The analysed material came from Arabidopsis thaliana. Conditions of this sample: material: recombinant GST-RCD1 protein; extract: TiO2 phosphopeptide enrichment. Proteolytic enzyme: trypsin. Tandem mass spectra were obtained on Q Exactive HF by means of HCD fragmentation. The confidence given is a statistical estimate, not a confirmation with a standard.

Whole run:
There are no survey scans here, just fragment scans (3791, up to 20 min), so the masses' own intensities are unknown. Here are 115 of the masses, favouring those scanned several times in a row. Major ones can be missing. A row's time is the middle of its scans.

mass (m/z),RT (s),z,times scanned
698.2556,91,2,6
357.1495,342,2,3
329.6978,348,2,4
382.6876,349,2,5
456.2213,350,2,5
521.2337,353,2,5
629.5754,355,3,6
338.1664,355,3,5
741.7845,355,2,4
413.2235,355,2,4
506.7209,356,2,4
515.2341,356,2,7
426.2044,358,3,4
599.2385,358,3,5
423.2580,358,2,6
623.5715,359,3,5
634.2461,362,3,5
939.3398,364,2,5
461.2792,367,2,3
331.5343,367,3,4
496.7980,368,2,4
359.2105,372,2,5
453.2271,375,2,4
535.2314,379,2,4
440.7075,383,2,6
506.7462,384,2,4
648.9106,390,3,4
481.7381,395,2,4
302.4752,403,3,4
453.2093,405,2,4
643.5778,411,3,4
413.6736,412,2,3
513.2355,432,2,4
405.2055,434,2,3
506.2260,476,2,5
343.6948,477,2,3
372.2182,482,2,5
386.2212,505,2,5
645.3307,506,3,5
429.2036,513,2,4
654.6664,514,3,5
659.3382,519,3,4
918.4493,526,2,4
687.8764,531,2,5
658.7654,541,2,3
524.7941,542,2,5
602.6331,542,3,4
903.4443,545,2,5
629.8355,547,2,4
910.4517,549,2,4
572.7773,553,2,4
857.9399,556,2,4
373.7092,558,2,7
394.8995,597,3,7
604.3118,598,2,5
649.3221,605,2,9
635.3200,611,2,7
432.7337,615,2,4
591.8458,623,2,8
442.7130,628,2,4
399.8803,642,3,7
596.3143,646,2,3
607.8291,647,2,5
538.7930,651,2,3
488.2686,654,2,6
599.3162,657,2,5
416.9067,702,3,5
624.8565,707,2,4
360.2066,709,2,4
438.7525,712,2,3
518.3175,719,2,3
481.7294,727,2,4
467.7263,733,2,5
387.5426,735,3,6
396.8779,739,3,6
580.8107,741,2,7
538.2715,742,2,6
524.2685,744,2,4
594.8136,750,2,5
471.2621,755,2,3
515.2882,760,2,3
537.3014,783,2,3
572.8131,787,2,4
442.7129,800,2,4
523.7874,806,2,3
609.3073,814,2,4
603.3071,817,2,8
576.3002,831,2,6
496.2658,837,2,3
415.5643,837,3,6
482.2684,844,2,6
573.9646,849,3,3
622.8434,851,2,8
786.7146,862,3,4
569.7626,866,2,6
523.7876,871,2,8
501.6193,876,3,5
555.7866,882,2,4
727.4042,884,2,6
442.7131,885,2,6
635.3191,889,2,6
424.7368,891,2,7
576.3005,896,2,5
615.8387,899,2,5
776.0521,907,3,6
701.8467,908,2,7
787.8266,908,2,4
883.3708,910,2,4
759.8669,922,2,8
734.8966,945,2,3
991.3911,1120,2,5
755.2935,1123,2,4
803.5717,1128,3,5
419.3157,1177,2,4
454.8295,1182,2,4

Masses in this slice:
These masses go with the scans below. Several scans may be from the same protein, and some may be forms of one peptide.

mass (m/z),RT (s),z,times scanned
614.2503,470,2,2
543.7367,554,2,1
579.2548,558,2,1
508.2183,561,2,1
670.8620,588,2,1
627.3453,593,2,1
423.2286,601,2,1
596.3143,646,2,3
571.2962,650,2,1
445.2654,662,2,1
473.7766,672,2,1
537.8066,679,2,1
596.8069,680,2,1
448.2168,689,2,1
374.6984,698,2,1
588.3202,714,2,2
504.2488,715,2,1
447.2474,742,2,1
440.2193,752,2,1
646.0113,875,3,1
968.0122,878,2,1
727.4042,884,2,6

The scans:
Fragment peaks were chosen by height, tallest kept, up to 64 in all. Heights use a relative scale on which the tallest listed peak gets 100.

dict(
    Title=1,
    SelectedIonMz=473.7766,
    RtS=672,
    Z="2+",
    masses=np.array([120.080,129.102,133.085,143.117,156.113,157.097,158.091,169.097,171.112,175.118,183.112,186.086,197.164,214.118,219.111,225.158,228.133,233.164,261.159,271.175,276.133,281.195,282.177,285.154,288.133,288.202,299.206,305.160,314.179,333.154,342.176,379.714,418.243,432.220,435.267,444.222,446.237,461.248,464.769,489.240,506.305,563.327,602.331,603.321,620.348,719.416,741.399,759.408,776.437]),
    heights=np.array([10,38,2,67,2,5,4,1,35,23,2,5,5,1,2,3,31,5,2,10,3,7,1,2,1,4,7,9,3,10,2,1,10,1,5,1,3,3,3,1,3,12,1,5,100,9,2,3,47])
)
Candidate peptides:
1. GLGVGGAFIR | confident
Source protein: Inactive poly [ADP-ribose] polymerase RCD1 (RCD1, Q8RY59)
Identified fragments:
* 620.35 = y6
* 143.12 = a2
* 776.44 = y8
* 129.10 = int(GV-28)
* 171.11 = b2
* 228.13 = b3
* 175.12 = y1
* 563.33 = y5
* 120.08 = immonium F
* 333.15 = int(GGAF)
* 418.24 = y3-17
* 271.18 = y2-17
* 719.42 = y7
* 603.32 = y6-17
* 233.16 = int(FI-28)
* 157.10 = int(GV)
* 186.09 = int(GGA)
* 435.27 = y3
* 288.20 = y2
* 158.09 = y1-17
* 506.31 = y4
* 276.13 = int(GAF)
* 464.77 = p-18(2+)
* 759.41 = y8-17
* 285.15 = int(VGGA)
* 261.16 = int(FI)
* 219.11 = int(AF)
* 214.12 = int(GVG)

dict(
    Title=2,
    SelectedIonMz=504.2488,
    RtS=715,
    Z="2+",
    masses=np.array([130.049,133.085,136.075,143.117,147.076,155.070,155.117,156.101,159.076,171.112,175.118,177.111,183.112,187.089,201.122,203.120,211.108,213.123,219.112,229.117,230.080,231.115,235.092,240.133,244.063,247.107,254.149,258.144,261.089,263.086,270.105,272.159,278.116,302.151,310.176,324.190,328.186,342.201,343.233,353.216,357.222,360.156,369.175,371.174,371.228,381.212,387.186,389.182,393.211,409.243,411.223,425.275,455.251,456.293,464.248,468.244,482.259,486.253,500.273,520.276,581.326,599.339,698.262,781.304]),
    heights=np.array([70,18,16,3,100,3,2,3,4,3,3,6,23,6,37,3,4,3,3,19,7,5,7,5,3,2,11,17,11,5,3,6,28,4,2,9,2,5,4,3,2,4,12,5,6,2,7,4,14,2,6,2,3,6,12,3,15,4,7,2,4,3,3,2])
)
Candidate peptides:
1. EVLSAVMMQ | confident
Source protein: Inactive poly [ADP-ribose] polymerase RCD1 (RCD1, Q8RY59)
Identified fragments:
* 147.08 = y1
* 130.05 = y1-17
* 201.12 = a2
* 278.12 = y2
* 229.12 = b2
* 258.14 = int(SAV)
* 482.26 = b5-18
* 254.15 = int(LSA-18)
* 261.09 = y2-17
* 324.19 = b3-18
* 500.27 = b5
* 235.09 = int(MM-28)
* 272.16 = int(LSA)
* 411.22 = b4-18
* 371.23 = int(VLSA)
* 263.09 = int(MM)
* 231.12 = int(VM)
* 240.13 = int(SAV-18)
* 342.20 = b3
* 389.18 = int(SAVM)
* 159.08 = int(SA)
* 211.11 = b2-18
* 302.15 = int(AVM)
* 581.33 = b6-18
* 203.12 = int(VM-28)
* 599.34 = b6
* 171.11 = int(AV)
* 143.12 = int(AV-28)

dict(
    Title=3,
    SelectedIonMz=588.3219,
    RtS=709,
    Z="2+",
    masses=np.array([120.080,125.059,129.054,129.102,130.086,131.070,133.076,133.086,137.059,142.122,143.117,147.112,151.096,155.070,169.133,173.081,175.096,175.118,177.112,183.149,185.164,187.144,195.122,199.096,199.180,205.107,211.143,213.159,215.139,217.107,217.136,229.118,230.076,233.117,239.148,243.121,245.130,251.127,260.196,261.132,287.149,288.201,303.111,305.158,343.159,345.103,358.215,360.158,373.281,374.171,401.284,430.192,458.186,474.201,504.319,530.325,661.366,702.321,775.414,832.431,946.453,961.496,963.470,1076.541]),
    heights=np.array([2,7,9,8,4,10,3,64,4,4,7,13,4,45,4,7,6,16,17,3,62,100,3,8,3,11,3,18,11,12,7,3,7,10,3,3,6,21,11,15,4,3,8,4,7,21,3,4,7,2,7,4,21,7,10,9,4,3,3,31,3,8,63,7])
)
Candidate peptides:
1. VIMGNMELLR | fairly confident
Source protein: Inactive poly [ADP-ribose] polymerase RCD1 (RCD1, Q8RY59)
Identified fragments:
* 963.47 = y8
* 185.16 = a2
* 832.43 = y7
* 213.16 = b2
* 175.12 = y1
* 530.33 = y4
* 303.11 = int(MGN)
* 401.28 = y3
* 1076.54 = y9
* 661.37 = y5
* 775.41 = y6
* 288.20 = y2
* 946.45 = y8-17
* 374.17 = int(MEL)

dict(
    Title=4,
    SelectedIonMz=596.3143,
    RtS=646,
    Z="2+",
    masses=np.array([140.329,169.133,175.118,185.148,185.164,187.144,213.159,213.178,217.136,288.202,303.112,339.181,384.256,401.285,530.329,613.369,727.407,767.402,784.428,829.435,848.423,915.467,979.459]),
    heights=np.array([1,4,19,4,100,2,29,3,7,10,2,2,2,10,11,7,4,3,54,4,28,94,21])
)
Compared with scan 3, this peptide measures about 15.98 Da heavier. Shared peaks include that scan's b2, y1, y2, y3 and y4. Shifted by that mass: scan 3's y7 to 848.42, y8 to 979.46.
Candidate peptides:
1. VIMGNM(ox)ELLR | confident
Source protein: Inactive poly [ADP-ribose] polymerase RCD1 (RCD1, Q8RY59)
Identified fragments:
* 185.16 = a2
* 915.47 = y8-64
* 784.43 = y7-64
* 213.16 = b2
* 848.42 = y7
* 979.46 = y8
* 175.12 = y1
* 530.33 = y4
* 401.29 = y3
* 288.20 = y2
* 727.41 = y6-64
* 384.26 = y3-17
* 339.18 = y5(2+)
* 303.11 = int(MGN)

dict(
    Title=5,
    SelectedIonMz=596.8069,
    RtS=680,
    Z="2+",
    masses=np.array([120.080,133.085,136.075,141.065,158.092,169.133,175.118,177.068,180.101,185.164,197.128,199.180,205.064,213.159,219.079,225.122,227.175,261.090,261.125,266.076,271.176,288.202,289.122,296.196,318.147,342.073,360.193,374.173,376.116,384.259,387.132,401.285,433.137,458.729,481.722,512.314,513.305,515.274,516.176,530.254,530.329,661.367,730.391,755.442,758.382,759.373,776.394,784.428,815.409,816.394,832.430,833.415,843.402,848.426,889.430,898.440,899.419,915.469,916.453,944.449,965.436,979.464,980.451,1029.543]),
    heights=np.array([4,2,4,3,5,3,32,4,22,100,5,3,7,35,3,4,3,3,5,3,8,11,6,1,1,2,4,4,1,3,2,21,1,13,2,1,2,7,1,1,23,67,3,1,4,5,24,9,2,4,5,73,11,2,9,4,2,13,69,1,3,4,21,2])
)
Against scan 4, this peptide measures about 0.99 Da heavier. Recurring here: scan 4's b2, y1, y2, y3 and y4. Shifted by that mass: scan 4's y8 to 980.45.
Candidate peptides:
1. VIM(ox)GN(deam)MELLR | confident
Source protein: Inactive poly [ADP-ribose] polymerase RCD1 (RCD1, Q8RY59)
Identified fragments:
* 185.16 = a2
* 833.42 = y7
* 916.45 = y8-64
* 661.37 = y5
* 213.16 = b2
* 175.12 = y1
* 776.39 = y6
* 530.33 = y4
* 401.29 = y3
* 980.45 = y8
* 288.20 = y2
* 271.18 = y2-17
* 205.06 = int(M(ox)G)
* 759.37 = y6-17
* 261.13 = int(IM(ox))
* 158.09 = y1-17
* 816.39 = y7-17
* 177.07 = int(M(ox)G-28)
* 360.19 = b3
* 374.17 = int(MEL)
* 758.38 = y6-18
* 199.18 = int(LL-28)
* 227.18 = int(LL)
* 384.26 = y3-17
* 261.09 = int(ME)
* 815.41 = y7-18
* 1029.54 = y9-64
* 513.31 = y4-17
* 481.72 = y8-18(2+)
* 318.15 = int(IM(ox)G)
* 296.20 = b3-64
* 512.31 = y4-18
* 376.12 = int(N(deam)ME)
* 433.14 = int(GN(deam)ME)

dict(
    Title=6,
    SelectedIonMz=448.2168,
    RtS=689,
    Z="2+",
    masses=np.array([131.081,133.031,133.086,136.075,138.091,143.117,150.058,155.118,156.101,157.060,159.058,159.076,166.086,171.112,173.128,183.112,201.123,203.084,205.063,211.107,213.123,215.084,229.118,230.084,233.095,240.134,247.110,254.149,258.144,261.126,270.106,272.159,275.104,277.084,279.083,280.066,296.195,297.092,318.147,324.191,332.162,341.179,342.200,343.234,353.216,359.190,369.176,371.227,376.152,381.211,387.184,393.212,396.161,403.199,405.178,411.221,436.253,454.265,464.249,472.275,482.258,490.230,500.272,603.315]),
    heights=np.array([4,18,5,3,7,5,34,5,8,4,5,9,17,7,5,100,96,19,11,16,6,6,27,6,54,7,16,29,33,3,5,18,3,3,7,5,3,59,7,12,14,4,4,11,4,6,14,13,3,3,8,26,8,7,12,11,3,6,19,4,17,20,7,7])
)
Against scan 2, the neutral mass is about 112.06 Da lighter. Shared peaks include scan 2's b2, b3 and b5.
Candidate peptides:
1. EVLSAVM(ox)M | confident
Source protein: Inactive poly [ADP-ribose] polymerase RCD1 (RCD1, Q8RY59) (or a close relative)
Identified fragments:
* 201.12 = a2
* 297.09 = y2
* 233.10 = y2-64
* 150.06 = y1
* 258.14 = int(SAV)
* 254.15 = int(LSA-18)
* 229.12 = b2
* 490.23 = y5-64
* 272.16 = int(LSA)
* 482.26 = b5-18
* 211.11 = b2-18
* 332.16 = y3-64
* 371.23 = int(VLSA)
* 324.19 = b3-18
* 405.18 = int(SAVM(ox))
* 411.22 = b4-18
* 396.16 = y3
* 603.32 = y6-64
* 240.13 = int(SAV-18)
* 279.08 = y2-18
* 500.27 = b5
* 318.15 = int(AVM(ox))
* 403.20 = y4-64
* 342.20 = b3
* 472.28 = a5

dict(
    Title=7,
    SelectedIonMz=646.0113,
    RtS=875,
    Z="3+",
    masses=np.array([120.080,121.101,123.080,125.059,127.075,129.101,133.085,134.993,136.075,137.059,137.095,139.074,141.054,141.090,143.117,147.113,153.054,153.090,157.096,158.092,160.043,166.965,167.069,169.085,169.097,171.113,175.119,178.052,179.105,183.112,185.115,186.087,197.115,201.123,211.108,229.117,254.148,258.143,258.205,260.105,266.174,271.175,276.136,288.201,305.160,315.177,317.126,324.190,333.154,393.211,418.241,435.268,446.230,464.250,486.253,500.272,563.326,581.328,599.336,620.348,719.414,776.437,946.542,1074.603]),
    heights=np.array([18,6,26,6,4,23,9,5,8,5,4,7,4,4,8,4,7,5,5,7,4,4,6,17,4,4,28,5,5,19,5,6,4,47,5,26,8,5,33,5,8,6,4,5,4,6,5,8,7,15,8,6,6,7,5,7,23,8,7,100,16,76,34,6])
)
Candidate peptides:
1. EVLSAVMMQGLGVGGAFIR picked at isotope +1 | confident
Source protein: Inactive poly [ADP-ribose] polymerase RCD1 (RCD1, Q8RY59)
Identified fragments:
* 620.35 = y6
* 776.44 = y8
* 201.12 = a2
* 946.54 = y10
* 175.12 = y1
* 229.12 = b2
* 563.33 = y5
* 129.10 = int(GV-28)
* 120.08 = immonium F
* 719.41 = y7
* 324.19 = b3-18
* 581.33 = b6-18
* 418.24 = y3-17
* 143.12 = int(AV-28)
* 500.27 = b5
* 599.34 = b6
* 333.15 = int(GGAF)
* 158.09 = y1-17
* 435.27 = y3
* 186.09 = int(QG)
* 1074.60 = y11
* 271.18 = y2-17
* 288.20 = y2
* 211.11 = b2-18
* 157.10 = int(GV)
* 317.13 = int(MQG)
* 260.11 = int(MQ)
* 258.14 = int(SAV)
* 171.11 = int(AV)

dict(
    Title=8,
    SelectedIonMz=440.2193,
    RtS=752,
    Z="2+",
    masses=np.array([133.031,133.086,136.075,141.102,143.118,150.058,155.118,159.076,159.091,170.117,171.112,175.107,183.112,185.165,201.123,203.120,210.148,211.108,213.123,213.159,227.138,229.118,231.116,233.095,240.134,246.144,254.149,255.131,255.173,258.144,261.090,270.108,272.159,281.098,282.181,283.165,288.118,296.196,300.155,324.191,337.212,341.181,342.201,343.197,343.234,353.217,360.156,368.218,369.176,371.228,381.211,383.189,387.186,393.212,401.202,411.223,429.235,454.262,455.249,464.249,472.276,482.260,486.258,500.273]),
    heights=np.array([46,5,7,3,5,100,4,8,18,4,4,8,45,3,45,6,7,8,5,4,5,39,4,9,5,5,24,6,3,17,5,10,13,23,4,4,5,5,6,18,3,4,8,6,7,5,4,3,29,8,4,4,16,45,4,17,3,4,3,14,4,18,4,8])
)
Compared with scan 6, the neutral mass is about 16.00 Da lighter. The peaks in common include that scan's b2, b3, b5 and y1. Shifted by that mass: that scan's y2 to 281.10.
Candidate peptides:
1. EVLSAVMM | confident
Source protein: Inactive poly [ADP-ribose] polymerase RCD1 (RCD1, Q8RY59) (or a close relative)
Identified fragments:
* 150.06 = y1
* 201.12 = a2
* 229.12 = b2
* 254.15 = int(LSA-18)
* 281.10 = y2
* 482.26 = b5-18
* 324.19 = b3-18
* 258.14 = int(SAV)
* 411.22 = b4-18
* 272.16 = int(LSA)
* 500.27 = b5
* 342.20 = b3
* 211.11 = b2-18
* 371.23 = int(VLSA)
* 240.13 = int(SAV-18)
* 472.28 = a5
* 429.24 = b4

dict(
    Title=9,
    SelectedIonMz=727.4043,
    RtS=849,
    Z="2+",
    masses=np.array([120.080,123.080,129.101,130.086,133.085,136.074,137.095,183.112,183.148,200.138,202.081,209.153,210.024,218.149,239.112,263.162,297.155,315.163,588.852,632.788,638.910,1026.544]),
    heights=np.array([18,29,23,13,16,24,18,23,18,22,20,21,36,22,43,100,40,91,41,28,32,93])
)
Candidate peptides:
1. LSNLPNAEGNLIAK | tentative
Source protein: Inactive poly [ADP-ribose] polymerase RCD1 (RCD1, Q8RY59), if the peptide is right
Identified fragments:
* 1026.54 = y10
* 315.16 = b3
* 297.16 = b3-18
* 129.10 = y1-18
* 183.11 = b2-18
* 200.14 = y2-18
* 218.15 = y2
* 130.09 = y1-17

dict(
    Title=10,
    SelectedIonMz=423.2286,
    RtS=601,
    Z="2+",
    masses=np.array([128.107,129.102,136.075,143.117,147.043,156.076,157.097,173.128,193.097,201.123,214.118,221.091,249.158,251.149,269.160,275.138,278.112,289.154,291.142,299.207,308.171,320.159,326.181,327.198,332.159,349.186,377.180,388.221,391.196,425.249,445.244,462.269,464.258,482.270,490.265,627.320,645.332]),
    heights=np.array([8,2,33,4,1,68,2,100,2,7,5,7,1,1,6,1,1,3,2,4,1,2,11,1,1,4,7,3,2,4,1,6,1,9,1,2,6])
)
Candidate peptides:
1. SIYGVGIH | confident
Source protein: Inactive poly [ADP-ribose] polymerase RCD1 (RCD1, Q8RY59)
Identified fragments:
* 173.13 = a2
* 156.08 = y1
* 136.08 = immonium Y
* 326.18 = y3
* 482.27 = y5
* 377.18 = int(YGVG)
* 201.12 = b2
* 221.09 = int(YG)
* 645.33 = y6
* 269.16 = y2
* 214.12 = int(GVG)
* 425.25 = y4
* 320.16 = int(YGV)
* 157.10 = int(GV)
* 193.10 = int(YG-28)
* 129.10 = int(GV-28)
* 251.15 = y2-18
* 308.17 = y3-18

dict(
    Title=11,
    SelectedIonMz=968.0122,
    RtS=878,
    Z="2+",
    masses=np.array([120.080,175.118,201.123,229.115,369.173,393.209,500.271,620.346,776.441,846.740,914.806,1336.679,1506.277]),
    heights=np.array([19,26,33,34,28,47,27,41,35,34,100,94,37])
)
Against scan 1, this peptide measures about 988.47 Da heavier. Recurring here: that scan's y1, y6 and y8.
Candidate peptides:
1. EVLSAVMMQGLGVGGAFIR | fairly confident
Source protein: Inactive poly [ADP-ribose] polymerase RCD1 (RCD1, Q8RY59)
Identified fragments:
* 1336.68 = y13
* 620.35 = y6
* 776.44 = y8
* 229.12 = b2
* 201.12 = a2
* 500.27 = b5
* 175.12 = y1
* 120.08 = immonium F

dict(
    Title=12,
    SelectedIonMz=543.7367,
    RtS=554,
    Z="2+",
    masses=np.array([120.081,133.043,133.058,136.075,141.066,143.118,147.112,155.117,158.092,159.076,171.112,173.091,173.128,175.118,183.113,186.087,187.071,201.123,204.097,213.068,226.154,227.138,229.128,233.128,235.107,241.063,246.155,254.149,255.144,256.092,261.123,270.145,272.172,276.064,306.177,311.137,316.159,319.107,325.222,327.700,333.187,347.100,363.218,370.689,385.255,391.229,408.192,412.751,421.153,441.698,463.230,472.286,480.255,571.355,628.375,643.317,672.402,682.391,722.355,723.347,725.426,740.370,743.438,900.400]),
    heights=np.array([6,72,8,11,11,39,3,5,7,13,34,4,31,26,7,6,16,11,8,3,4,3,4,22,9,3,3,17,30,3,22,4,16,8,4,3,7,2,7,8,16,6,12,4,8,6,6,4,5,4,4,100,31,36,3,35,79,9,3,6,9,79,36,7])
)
Candidate peptides:
1. ADC(cam)PYFSAR | confident
Source protein: Inactive poly [ADP-ribose] polymerase RCD1 (RCD1, Q8RY59)
Identified fragments:
* 740.37 = y6
* 133.04 = immonium C(cam)
* 643.32 = y5
* 480.26 = y4
* 175.12 = y1
* 333.19 = y3
* 187.07 = b2
* 159.08 = a2
* 136.08 = immonium Y
* 158.09 = y1-17
* 900.40 = y7
* 316.16 = y3-17
* 347.10 = b3
* 408.19 = int(PYF)
* 120.08 = immonium F
* 723.35 = y6-17
* 421.15 = int(C(cam)PY)
* 229.13 = y2-17
* 463.23 = y4-17
* 370.69 = y6(2+)
* 441.70 = y7-18(2+)
* 722.36 = y6-18
* 246.16 = y2
* 319.11 = a3

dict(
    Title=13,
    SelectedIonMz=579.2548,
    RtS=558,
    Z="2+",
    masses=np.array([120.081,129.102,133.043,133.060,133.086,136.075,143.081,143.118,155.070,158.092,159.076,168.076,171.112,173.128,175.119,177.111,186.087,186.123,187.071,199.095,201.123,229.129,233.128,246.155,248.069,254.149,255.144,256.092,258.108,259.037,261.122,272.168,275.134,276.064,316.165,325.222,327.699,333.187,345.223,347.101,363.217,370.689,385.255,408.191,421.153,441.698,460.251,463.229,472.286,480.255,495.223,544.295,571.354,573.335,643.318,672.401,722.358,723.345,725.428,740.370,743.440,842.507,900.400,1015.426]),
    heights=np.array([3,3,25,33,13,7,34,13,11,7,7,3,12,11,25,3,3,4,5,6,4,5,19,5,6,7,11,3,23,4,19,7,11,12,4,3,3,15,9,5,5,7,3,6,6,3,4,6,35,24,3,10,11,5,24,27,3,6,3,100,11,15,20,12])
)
Relative to scan 12, this peptide measures about 71.04 Da heavier. The peaks in common include that scan's y1, y2, y3, y4, y5, y6, y6(2+) and y7. Moved by the same mass: that scan's b2 to 258.11 (b3 here).
Candidate peptides:
1. AADC(cam)PYFSAR | confident
Source protein: Inactive poly [ADP-ribose] polymerase RCD1 (RCD1, Q8RY59)
Identified fragments:
* 740.37 = y6
* 143.08 = b2
* 133.04 = immonium C(cam)
* 175.12 = y1
* 480.26 = y4
* 643.32 = y5
* 258.11 = b3
* 900.40 = y7
* 261.12 = int(PY)
* 233.13 = int(PY-28)
* 333.19 = y3
* 276.06 = int(DC(cam))
* 1015.43 = y8
* 158.09 = y1-17
* 370.69 = y6(2+)
* 136.08 = immonium Y
* 159.08 = int(SA)
* 408.19 = int(PYF)
* 723.35 = y6-17
* 248.07 = int(DC(cam)-28)
* 463.23 = y4-17
* 421.15 = int(C(cam)PY)
* 246.16 = y2
* 347.10 = int(ADC(cam))
* 187.07 = int(AD)
* 229.13 = y2-17
* 722.36 = y6-18
* 495.22 = int(PYFS)
* 120.08 = immonium F
* 441.70 = y7-18(2+)

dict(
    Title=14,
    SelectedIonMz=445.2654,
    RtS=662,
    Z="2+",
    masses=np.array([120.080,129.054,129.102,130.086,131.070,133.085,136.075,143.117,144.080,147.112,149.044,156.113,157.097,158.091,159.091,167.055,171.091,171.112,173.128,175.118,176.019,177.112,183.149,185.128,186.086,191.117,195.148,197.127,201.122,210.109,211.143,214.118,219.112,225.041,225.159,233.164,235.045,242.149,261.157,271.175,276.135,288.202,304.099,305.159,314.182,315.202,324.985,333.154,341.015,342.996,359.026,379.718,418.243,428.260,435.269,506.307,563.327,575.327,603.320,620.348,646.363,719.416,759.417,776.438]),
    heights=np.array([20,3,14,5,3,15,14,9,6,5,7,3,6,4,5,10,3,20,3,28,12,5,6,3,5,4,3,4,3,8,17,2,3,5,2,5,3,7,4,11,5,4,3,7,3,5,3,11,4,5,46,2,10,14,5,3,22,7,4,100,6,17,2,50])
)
Relative to scan 1, the neutral mass is about 57.02 Da lighter. Recurring here: scan 1's y1, y2, y3, y4, y5, y6, y7 and y8. Moved by the same mass: that scan's b3 to 171.11 (b2 here).
Candidate peptides:
1. LGVGGAFIR | confident
Source protein: Inactive poly [ADP-ribose] polymerase RCD1 (RCD1, Q8RY59)
Identified fragments:
* 620.35 = y6
* 776.44 = y8
* 175.12 = y1
* 563.33 = y5
* 171.11 = b2
* 120.08 = immonium F
* 719.42 = y7
* 129.10 = int(GV-28)
* 333.15 = int(GGAF)
* 271.18 = y2-17
* 418.24 = y3-17
* 143.12 = a2
* 157.10 = int(GV)
* 435.27 = y3
* 233.16 = int(FI-28)
* 186.09 = int(GGA)
* 276.14 = int(GAF)
* 603.32 = y6-17
* 158.09 = y1-17
* 261.16 = int(FI)
* 191.12 = int(AF-28)
* 288.20 = y2
* 506.31 = y4
* 219.11 = int(AF)
* 214.12 = int(GVG)
* 759.42 = y8-17

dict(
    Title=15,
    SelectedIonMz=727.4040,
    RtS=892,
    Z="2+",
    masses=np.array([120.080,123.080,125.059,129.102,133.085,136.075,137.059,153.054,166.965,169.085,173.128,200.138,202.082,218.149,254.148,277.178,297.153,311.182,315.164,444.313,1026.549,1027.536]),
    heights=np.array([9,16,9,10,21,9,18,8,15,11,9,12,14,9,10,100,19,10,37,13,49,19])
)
Candidate peptides:
1. LSNLPNAEGNLIAK | fairly confident
Source protein: Inactive poly [ADP-ribose] polymerase RCD1 (RCD1, Q8RY59)
Identified fragments:
* 1026.55 = y10
* 315.16 = b3
* 297.15 = b3-18
* 444.31 = y4
* 200.14 = y2-18
* 129.10 = y1-18
* 218.15 = y2
* 173.13 = a2

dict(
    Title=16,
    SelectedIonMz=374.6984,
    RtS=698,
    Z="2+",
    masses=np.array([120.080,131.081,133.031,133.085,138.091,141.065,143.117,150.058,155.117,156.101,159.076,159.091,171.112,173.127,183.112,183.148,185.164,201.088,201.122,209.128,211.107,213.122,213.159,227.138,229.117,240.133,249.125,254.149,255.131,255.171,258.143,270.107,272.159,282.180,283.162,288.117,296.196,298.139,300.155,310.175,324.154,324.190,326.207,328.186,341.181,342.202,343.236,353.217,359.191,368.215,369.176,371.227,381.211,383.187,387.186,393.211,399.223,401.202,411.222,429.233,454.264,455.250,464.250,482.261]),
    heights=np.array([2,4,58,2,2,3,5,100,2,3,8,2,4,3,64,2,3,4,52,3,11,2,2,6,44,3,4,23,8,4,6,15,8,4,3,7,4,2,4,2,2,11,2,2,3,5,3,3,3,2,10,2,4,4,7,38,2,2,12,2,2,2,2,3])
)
Compared with scan 8, the neutral mass is about 131.04 Da lighter. Shared peaks include that scan's b2, b3, b4 and y1.
Candidate peptides:
1. EVLSAVM | fairly confident
Source protein: Inactive poly [ADP-ribose] polymerase RCD1 (RCD1, Q8RY59) (or a close relative)
Identified fragments:
* 150.06 = y1
* 201.12 = a2
* 229.12 = b2
* 254.15 = int(LSA-18)
* 411.22 = b4-18
* 324.19 = b3-18
* 211.11 = b2-18
* 272.16 = int(LSA)
* 258.14 = int(SAV)
* 342.20 = b3
* 249.13 = y2
* 482.26 = b5-18
* 240.13 = int(SAV-18)
* 429.23 = b4
* 371.23 = int(VLSA)

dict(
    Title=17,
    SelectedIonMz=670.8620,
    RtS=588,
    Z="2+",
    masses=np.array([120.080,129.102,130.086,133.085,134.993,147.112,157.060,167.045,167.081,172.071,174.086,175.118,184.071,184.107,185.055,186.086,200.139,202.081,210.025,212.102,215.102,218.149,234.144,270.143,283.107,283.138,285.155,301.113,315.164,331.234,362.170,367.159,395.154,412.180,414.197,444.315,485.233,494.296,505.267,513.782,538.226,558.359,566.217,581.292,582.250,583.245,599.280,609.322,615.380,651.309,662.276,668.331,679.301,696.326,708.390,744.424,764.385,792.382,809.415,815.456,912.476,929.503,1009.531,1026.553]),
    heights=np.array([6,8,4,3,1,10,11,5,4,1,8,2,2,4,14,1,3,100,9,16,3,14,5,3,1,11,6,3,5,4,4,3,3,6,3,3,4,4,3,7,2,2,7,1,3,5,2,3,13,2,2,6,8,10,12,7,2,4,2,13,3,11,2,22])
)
Against scan 15, the neutral mass is about 113.08 Da lighter. Shared peaks include that scan's y2, y4 and y10. Shifted by that mass: that scan's b3 to 202.08 (b2 here).
Candidate peptides:
1. SNLPNAEGNLIAK | confident
Source protein: Inactive poly [ADP-ribose] polymerase RCD1 (RCD1, Q8RY59)
Identified fragments:
* 202.08 = b2
* 1026.55 = y10
* 212.10 = int(PN)
* 185.06 = b2-17
* 218.15 = y2
* 815.46 = y8
* 615.38 = y6
* 929.50 = y9
* 283.14 = int(PNA)
* 147.11 = y1
* 129.10 = y1-18
* 174.09 = a2
* 513.78 = y10(2+)
* 744.42 = y7
* 412.18 = int(PNAE)
* 285.16 = int(GNL)
* 583.25 = int(PNAEGN)
* 315.16 = b3
* 331.23 = y3
* 130.09 = y1-17
* 184.11 = int(PN-28)
* 301.11 = int(EGN)
* 912.48 = y9-17
* 414.20 = int(EGNL)
* 200.14 = y2-18
* 505.27 = y10-17(2+)
* 444.32 = y4
* 1009.53 = y10-17
* 184.07 = b2-18
* 558.36 = y5
* 172.07 = int(GN)
* 186.09 = int(NA)

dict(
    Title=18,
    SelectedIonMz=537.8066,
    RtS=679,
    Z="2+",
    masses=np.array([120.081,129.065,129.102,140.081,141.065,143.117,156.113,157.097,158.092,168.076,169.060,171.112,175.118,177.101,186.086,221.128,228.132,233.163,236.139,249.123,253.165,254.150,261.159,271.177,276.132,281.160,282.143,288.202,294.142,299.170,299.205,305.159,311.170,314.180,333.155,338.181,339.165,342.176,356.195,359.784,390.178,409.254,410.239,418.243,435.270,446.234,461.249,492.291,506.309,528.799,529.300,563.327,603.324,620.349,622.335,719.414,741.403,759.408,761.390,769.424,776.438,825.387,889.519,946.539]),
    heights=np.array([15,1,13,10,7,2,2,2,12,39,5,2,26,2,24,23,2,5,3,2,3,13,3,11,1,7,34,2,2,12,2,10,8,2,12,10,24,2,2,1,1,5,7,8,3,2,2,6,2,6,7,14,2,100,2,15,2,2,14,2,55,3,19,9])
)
Against scan 1, the neutral mass is about 128.06 Da heavier. The peaks in common include that scan's y1, y2, y3, y4, y5, y6, y7 and y8. Shifted by that mass: that scan's b2 to 299.17 (b3 here), b3 to 356.20 (b4 here).
Candidate peptides:
1. QGLGVGGAFIR | confident
Source protein: Inactive poly [ADP-ribose] polymerase RCD1 (RCD1, Q8RY59)
Identified fragments:
* 620.35 = y6
* 776.44 = y8
* 168.08 = b2-18
* 282.14 = b3-17
* 175.12 = y1
* 186.09 = b2
* 339.17 = b4-17
* 889.52 = y9
* 120.08 = immonium F
* 719.41 = y7
* 563.33 = y5
* 129.10 = int(GV-28)
* 299.17 = b3
* 158.09 = a2
* 333.16 = int(GGAF)
* 271.18 = a3
* 338.18 = b4-18
* 946.54 = y10
* 418.24 = y3-17
* 281.16 = b3-18
* 529.30 = p-18(2+) 13C
* 528.80 = p-18(2+)
* 169.06 = b2-17
* 233.16 = int(FI-28)
* 435.27 = y3
* 261.16 = int(FI)
* 157.10 = int(GV)
* 759.41 = y8-17
* 506.31 = y4
* 228.13 = int(GLG)
* 603.32 = y6-17
* 171.11 = int(GL)
* 143.12 = int(GL-28)
* 288.20 = y2
* 356.20 = b4
* 276.13 = int(GAF)
* 129.07 = int(GA)

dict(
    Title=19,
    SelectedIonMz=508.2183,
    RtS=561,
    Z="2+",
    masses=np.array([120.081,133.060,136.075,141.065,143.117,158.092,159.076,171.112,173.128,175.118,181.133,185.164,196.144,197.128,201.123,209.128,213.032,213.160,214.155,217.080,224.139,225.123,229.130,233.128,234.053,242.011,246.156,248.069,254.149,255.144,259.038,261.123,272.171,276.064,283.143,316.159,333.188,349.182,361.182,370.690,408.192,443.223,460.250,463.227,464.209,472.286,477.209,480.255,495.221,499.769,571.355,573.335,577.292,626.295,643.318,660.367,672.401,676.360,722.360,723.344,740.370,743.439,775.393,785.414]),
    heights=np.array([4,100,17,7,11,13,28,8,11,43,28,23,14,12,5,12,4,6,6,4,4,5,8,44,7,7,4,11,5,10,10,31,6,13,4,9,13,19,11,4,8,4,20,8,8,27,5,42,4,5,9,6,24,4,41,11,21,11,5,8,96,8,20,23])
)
Against scan 12, the neutral mass is about 71.04 Da lighter. The peaks in common include that scan's y1, y2, y3, y4, y5, y6 and y6(2+). Shifted by that mass: scan 12's b3 to 276.06 (b2 here).
Candidate peptides:
1. DC(cam)PYFSAR | confident
Source protein: Inactive poly [ADP-ribose] polymerase RCD1 (RCD1, Q8RY59)
Identified fragments:
* 740.37 = y6
* 175.12 = y1
* 480.26 = y4
* 643.32 = y5
* 136.08 = immonium Y
* 276.06 = b2
* 158.09 = y1-17
* 333.19 = y3
* 248.07 = a2
* 316.16 = y3-17
* 408.19 = int(PYF)
* 723.34 = y6-17
* 463.23 = y4-17
* 229.13 = y2-17
* 722.36 = y6-18
* 370.69 = y6(2+)
* 120.08 = immonium F
* 626.30 = y5-17
* 246.16 = y2
* 495.22 = int(PYFS)

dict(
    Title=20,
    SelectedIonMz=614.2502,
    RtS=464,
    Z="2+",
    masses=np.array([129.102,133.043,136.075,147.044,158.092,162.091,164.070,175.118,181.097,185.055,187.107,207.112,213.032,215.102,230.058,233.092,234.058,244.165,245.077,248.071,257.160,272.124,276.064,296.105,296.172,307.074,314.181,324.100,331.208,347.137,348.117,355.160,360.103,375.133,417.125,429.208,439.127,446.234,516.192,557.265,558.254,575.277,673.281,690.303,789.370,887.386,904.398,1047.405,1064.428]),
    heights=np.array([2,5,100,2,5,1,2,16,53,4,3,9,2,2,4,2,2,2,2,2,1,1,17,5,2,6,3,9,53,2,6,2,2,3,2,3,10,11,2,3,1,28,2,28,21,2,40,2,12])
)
Candidate peptides:
1. YC(cam)DVDEN(deam)GVR | confident
Source protein: Inactive poly [ADP-ribose] polymerase RCD1 (RCD1, Q8RY59)
Identified fragments:
* 136.08 = immonium Y
* 331.21 = y3
* 904.40 = y8
* 690.30 = y6
* 575.28 = y5
* 789.37 = y7
* 276.06 = int(C(cam)D)
* 175.12 = y1
* 1064.43 = y9
* 446.23 = y4
* 439.13 = b3
* 324.10 = b2
* 133.04 = immonium C(cam)
* 158.09 = y1-17
* 296.11 = a2
* 375.13 = int(C(cam)DV)
* 187.11 = int(DV-28)
* 314.18 = y3-17
* 557.27 = y5-18
* 429.21 = y4-17
* 417.13 = int(DEN(deam)G)
* 215.10 = int(DV)
* 673.28 = y6-17
* 360.10 = int(DEN(deam))
* 1047.41 = y9-17
* 248.07 = int(C(cam)D-28)
* 245.08 = int(DE)
* 272.12 = int(N(deam)GV)
* 257.16 = y2-17
* 558.25 = y5-17

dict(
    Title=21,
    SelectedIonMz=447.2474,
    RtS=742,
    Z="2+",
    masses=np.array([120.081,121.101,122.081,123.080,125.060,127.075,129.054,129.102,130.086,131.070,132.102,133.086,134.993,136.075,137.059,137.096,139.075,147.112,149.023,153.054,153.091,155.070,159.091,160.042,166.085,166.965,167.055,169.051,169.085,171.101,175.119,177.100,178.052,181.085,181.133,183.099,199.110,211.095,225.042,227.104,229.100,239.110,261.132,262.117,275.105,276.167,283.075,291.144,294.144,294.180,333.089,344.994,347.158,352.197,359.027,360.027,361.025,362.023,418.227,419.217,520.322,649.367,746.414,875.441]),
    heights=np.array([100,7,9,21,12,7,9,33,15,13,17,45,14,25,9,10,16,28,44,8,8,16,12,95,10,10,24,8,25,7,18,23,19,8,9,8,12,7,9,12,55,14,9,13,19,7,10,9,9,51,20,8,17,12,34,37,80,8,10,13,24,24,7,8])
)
Candidate peptides:
1. FPEFVVR | leaning
Source protein: Inactive poly [ADP-ribose] polymerase RCD1 (RCD1, Q8RY59), if the peptide is right
Identified fragments:
* 120.08 = immonium F
* 520.32 = y4
* 649.37 = y5
* 175.12 = y1
* 746.41 = y6

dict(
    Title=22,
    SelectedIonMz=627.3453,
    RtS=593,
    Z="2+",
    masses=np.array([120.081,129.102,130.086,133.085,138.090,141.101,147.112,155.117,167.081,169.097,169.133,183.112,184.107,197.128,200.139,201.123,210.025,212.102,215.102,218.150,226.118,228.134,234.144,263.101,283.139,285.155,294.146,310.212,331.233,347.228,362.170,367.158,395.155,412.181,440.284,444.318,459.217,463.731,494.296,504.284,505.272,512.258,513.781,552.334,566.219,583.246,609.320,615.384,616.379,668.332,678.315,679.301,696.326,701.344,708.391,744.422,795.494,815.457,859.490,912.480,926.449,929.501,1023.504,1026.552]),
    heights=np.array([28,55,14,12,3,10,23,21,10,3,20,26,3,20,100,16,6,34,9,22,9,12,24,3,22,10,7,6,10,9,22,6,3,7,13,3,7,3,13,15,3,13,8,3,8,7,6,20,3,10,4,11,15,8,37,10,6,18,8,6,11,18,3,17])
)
Against scan 17, the neutral mass is about 87.03 Da lighter. The peaks in common include that scan's y3, y4, y6, y7, y8, y9, y10 and y10(2+). Moved by the same mass: that scan's b3 to 228.13 (b2 here).
Candidate peptides:
1. NLPNAEGNLIAK | confident
Source protein: Inactive poly [ADP-ribose] polymerase RCD1 (RCD1, Q8RY59)
Identified fragments:
* 200.14 = a2
* 129.10 = y1-18
* 147.11 = y1
* 218.15 = y2
* 283.14 = int(PNA)
* 615.38 = y6
* 929.50 = y9
* 815.46 = y8
* 1026.55 = y10
* 201.12 = y2-17
* 696.33 = b7
* 130.09 = y1-17
* 228.13 = b2
* 679.30 = b7-17
* 668.33 = a7
* 744.42 = y7
* 285.16 = int(GNL)
* 331.23 = y3
* 513.78 = y10(2+)
* 412.18 = int(PNAE)
* 583.25 = int(PNAEGN)
* 912.48 = y9-17
* 678.32 = b7-18
* 444.32 = y4
* 505.27 = y10-17(2+)

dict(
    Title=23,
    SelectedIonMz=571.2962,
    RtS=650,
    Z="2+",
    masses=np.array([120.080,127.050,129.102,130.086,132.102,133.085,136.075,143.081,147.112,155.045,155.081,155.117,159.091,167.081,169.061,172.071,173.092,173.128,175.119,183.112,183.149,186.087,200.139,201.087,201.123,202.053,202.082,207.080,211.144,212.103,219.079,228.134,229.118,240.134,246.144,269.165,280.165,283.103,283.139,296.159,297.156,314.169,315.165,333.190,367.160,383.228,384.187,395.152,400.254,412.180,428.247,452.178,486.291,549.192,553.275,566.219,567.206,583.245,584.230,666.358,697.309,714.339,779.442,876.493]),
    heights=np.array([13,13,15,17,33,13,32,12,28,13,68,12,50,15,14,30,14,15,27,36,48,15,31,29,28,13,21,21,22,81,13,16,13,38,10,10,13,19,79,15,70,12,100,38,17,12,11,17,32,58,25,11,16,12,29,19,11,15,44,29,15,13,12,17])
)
Against scan 15, the neutral mass is about 312.22 Da lighter. The peaks in common include that scan's b3. Moved by the same mass: that scan's y4 to 132.10 (y1 here), y10 to 714.34 (y7 here).
Candidate peptides:
1. LSNLPNAEGNL | confident
Source protein: Inactive poly [ADP-ribose] polymerase RCD1 (RCD1, Q8RY59)
Identified fragments:
* 315.17 = b3
* 283.14 = int(PNA)
* 297.16 = b3-18
* 412.18 = int(PNAE)
* 183.11 = b2-18
* 132.10 = y1
* 400.25 = a4
* 201.12 = b2
* 428.25 = b4
* 228.13 = y2-18
* 173.13 = a2
* 583.25 = int(PNAEGN)
* 697.31 = y7-17
* 714.34 = y7
* 229.12 = y2-17
* 246.14 = y2

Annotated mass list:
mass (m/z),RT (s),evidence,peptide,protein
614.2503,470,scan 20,YC(cam)DVDEN(deam)GVR,RCD1
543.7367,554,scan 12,ADC(cam)PYFSAR,RCD1
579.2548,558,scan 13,AADC(cam)PYFSAR,RCD1
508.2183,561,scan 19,DC(cam)PYFSAR,RCD1
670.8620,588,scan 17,SNLPNAEGNLIAK,RCD1
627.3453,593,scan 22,NLPNAEGNLIAK,RCD1
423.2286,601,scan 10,SIYGVGIH,RCD1
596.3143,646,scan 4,VIMGNM(ox)ELLR,RCD1
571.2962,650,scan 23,LSNLPNAEGNL,RCD1
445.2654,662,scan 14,LGVGGAFIR,RCD1
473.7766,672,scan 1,GLGVGGAFIR,RCD1
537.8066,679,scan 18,QGLGVGGAFIR,RCD1
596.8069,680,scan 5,VIM(ox)GN(deam)MELLR,RCD1
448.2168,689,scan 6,EVLSAVM(ox)M,RCD1 (or a close relative)
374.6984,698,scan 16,EVLSAVM,RCD1 (or a close relative)
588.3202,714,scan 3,VIMGNMELLR,RCD1
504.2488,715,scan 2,EVLSAVMMQ,RCD1
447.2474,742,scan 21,FPEFVVR (uncertain),"RCD1, if the peptide is right"
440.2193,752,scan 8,EVLSAVMM,RCD1 (or a close relative)
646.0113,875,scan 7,EVLSAVMMQGLGVGGAFIR picked at isotope +1,RCD1
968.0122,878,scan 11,EVLSAVMMQGLGVGGAFIR,RCD1
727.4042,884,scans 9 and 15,LSNLPNAEGNLIAK,RCD1

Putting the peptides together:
- Scans 1, 2, 3, 4, 5, 6, 7, 8, 10, 11, 12, 13, 14, 15, 16, 17, 18, 19, 20, 22 and 23: 17 peptides of Inactive poly [ADP-ribose] polymerase RCD1 (RCD1, Q8RY59). These scans cover residues 338-356, 358-365, 368-387, 394-403 and 450-463 of its 589 residues. 2 of the peptides could also come from a close relative. Scans 9 and 21 may belong here too.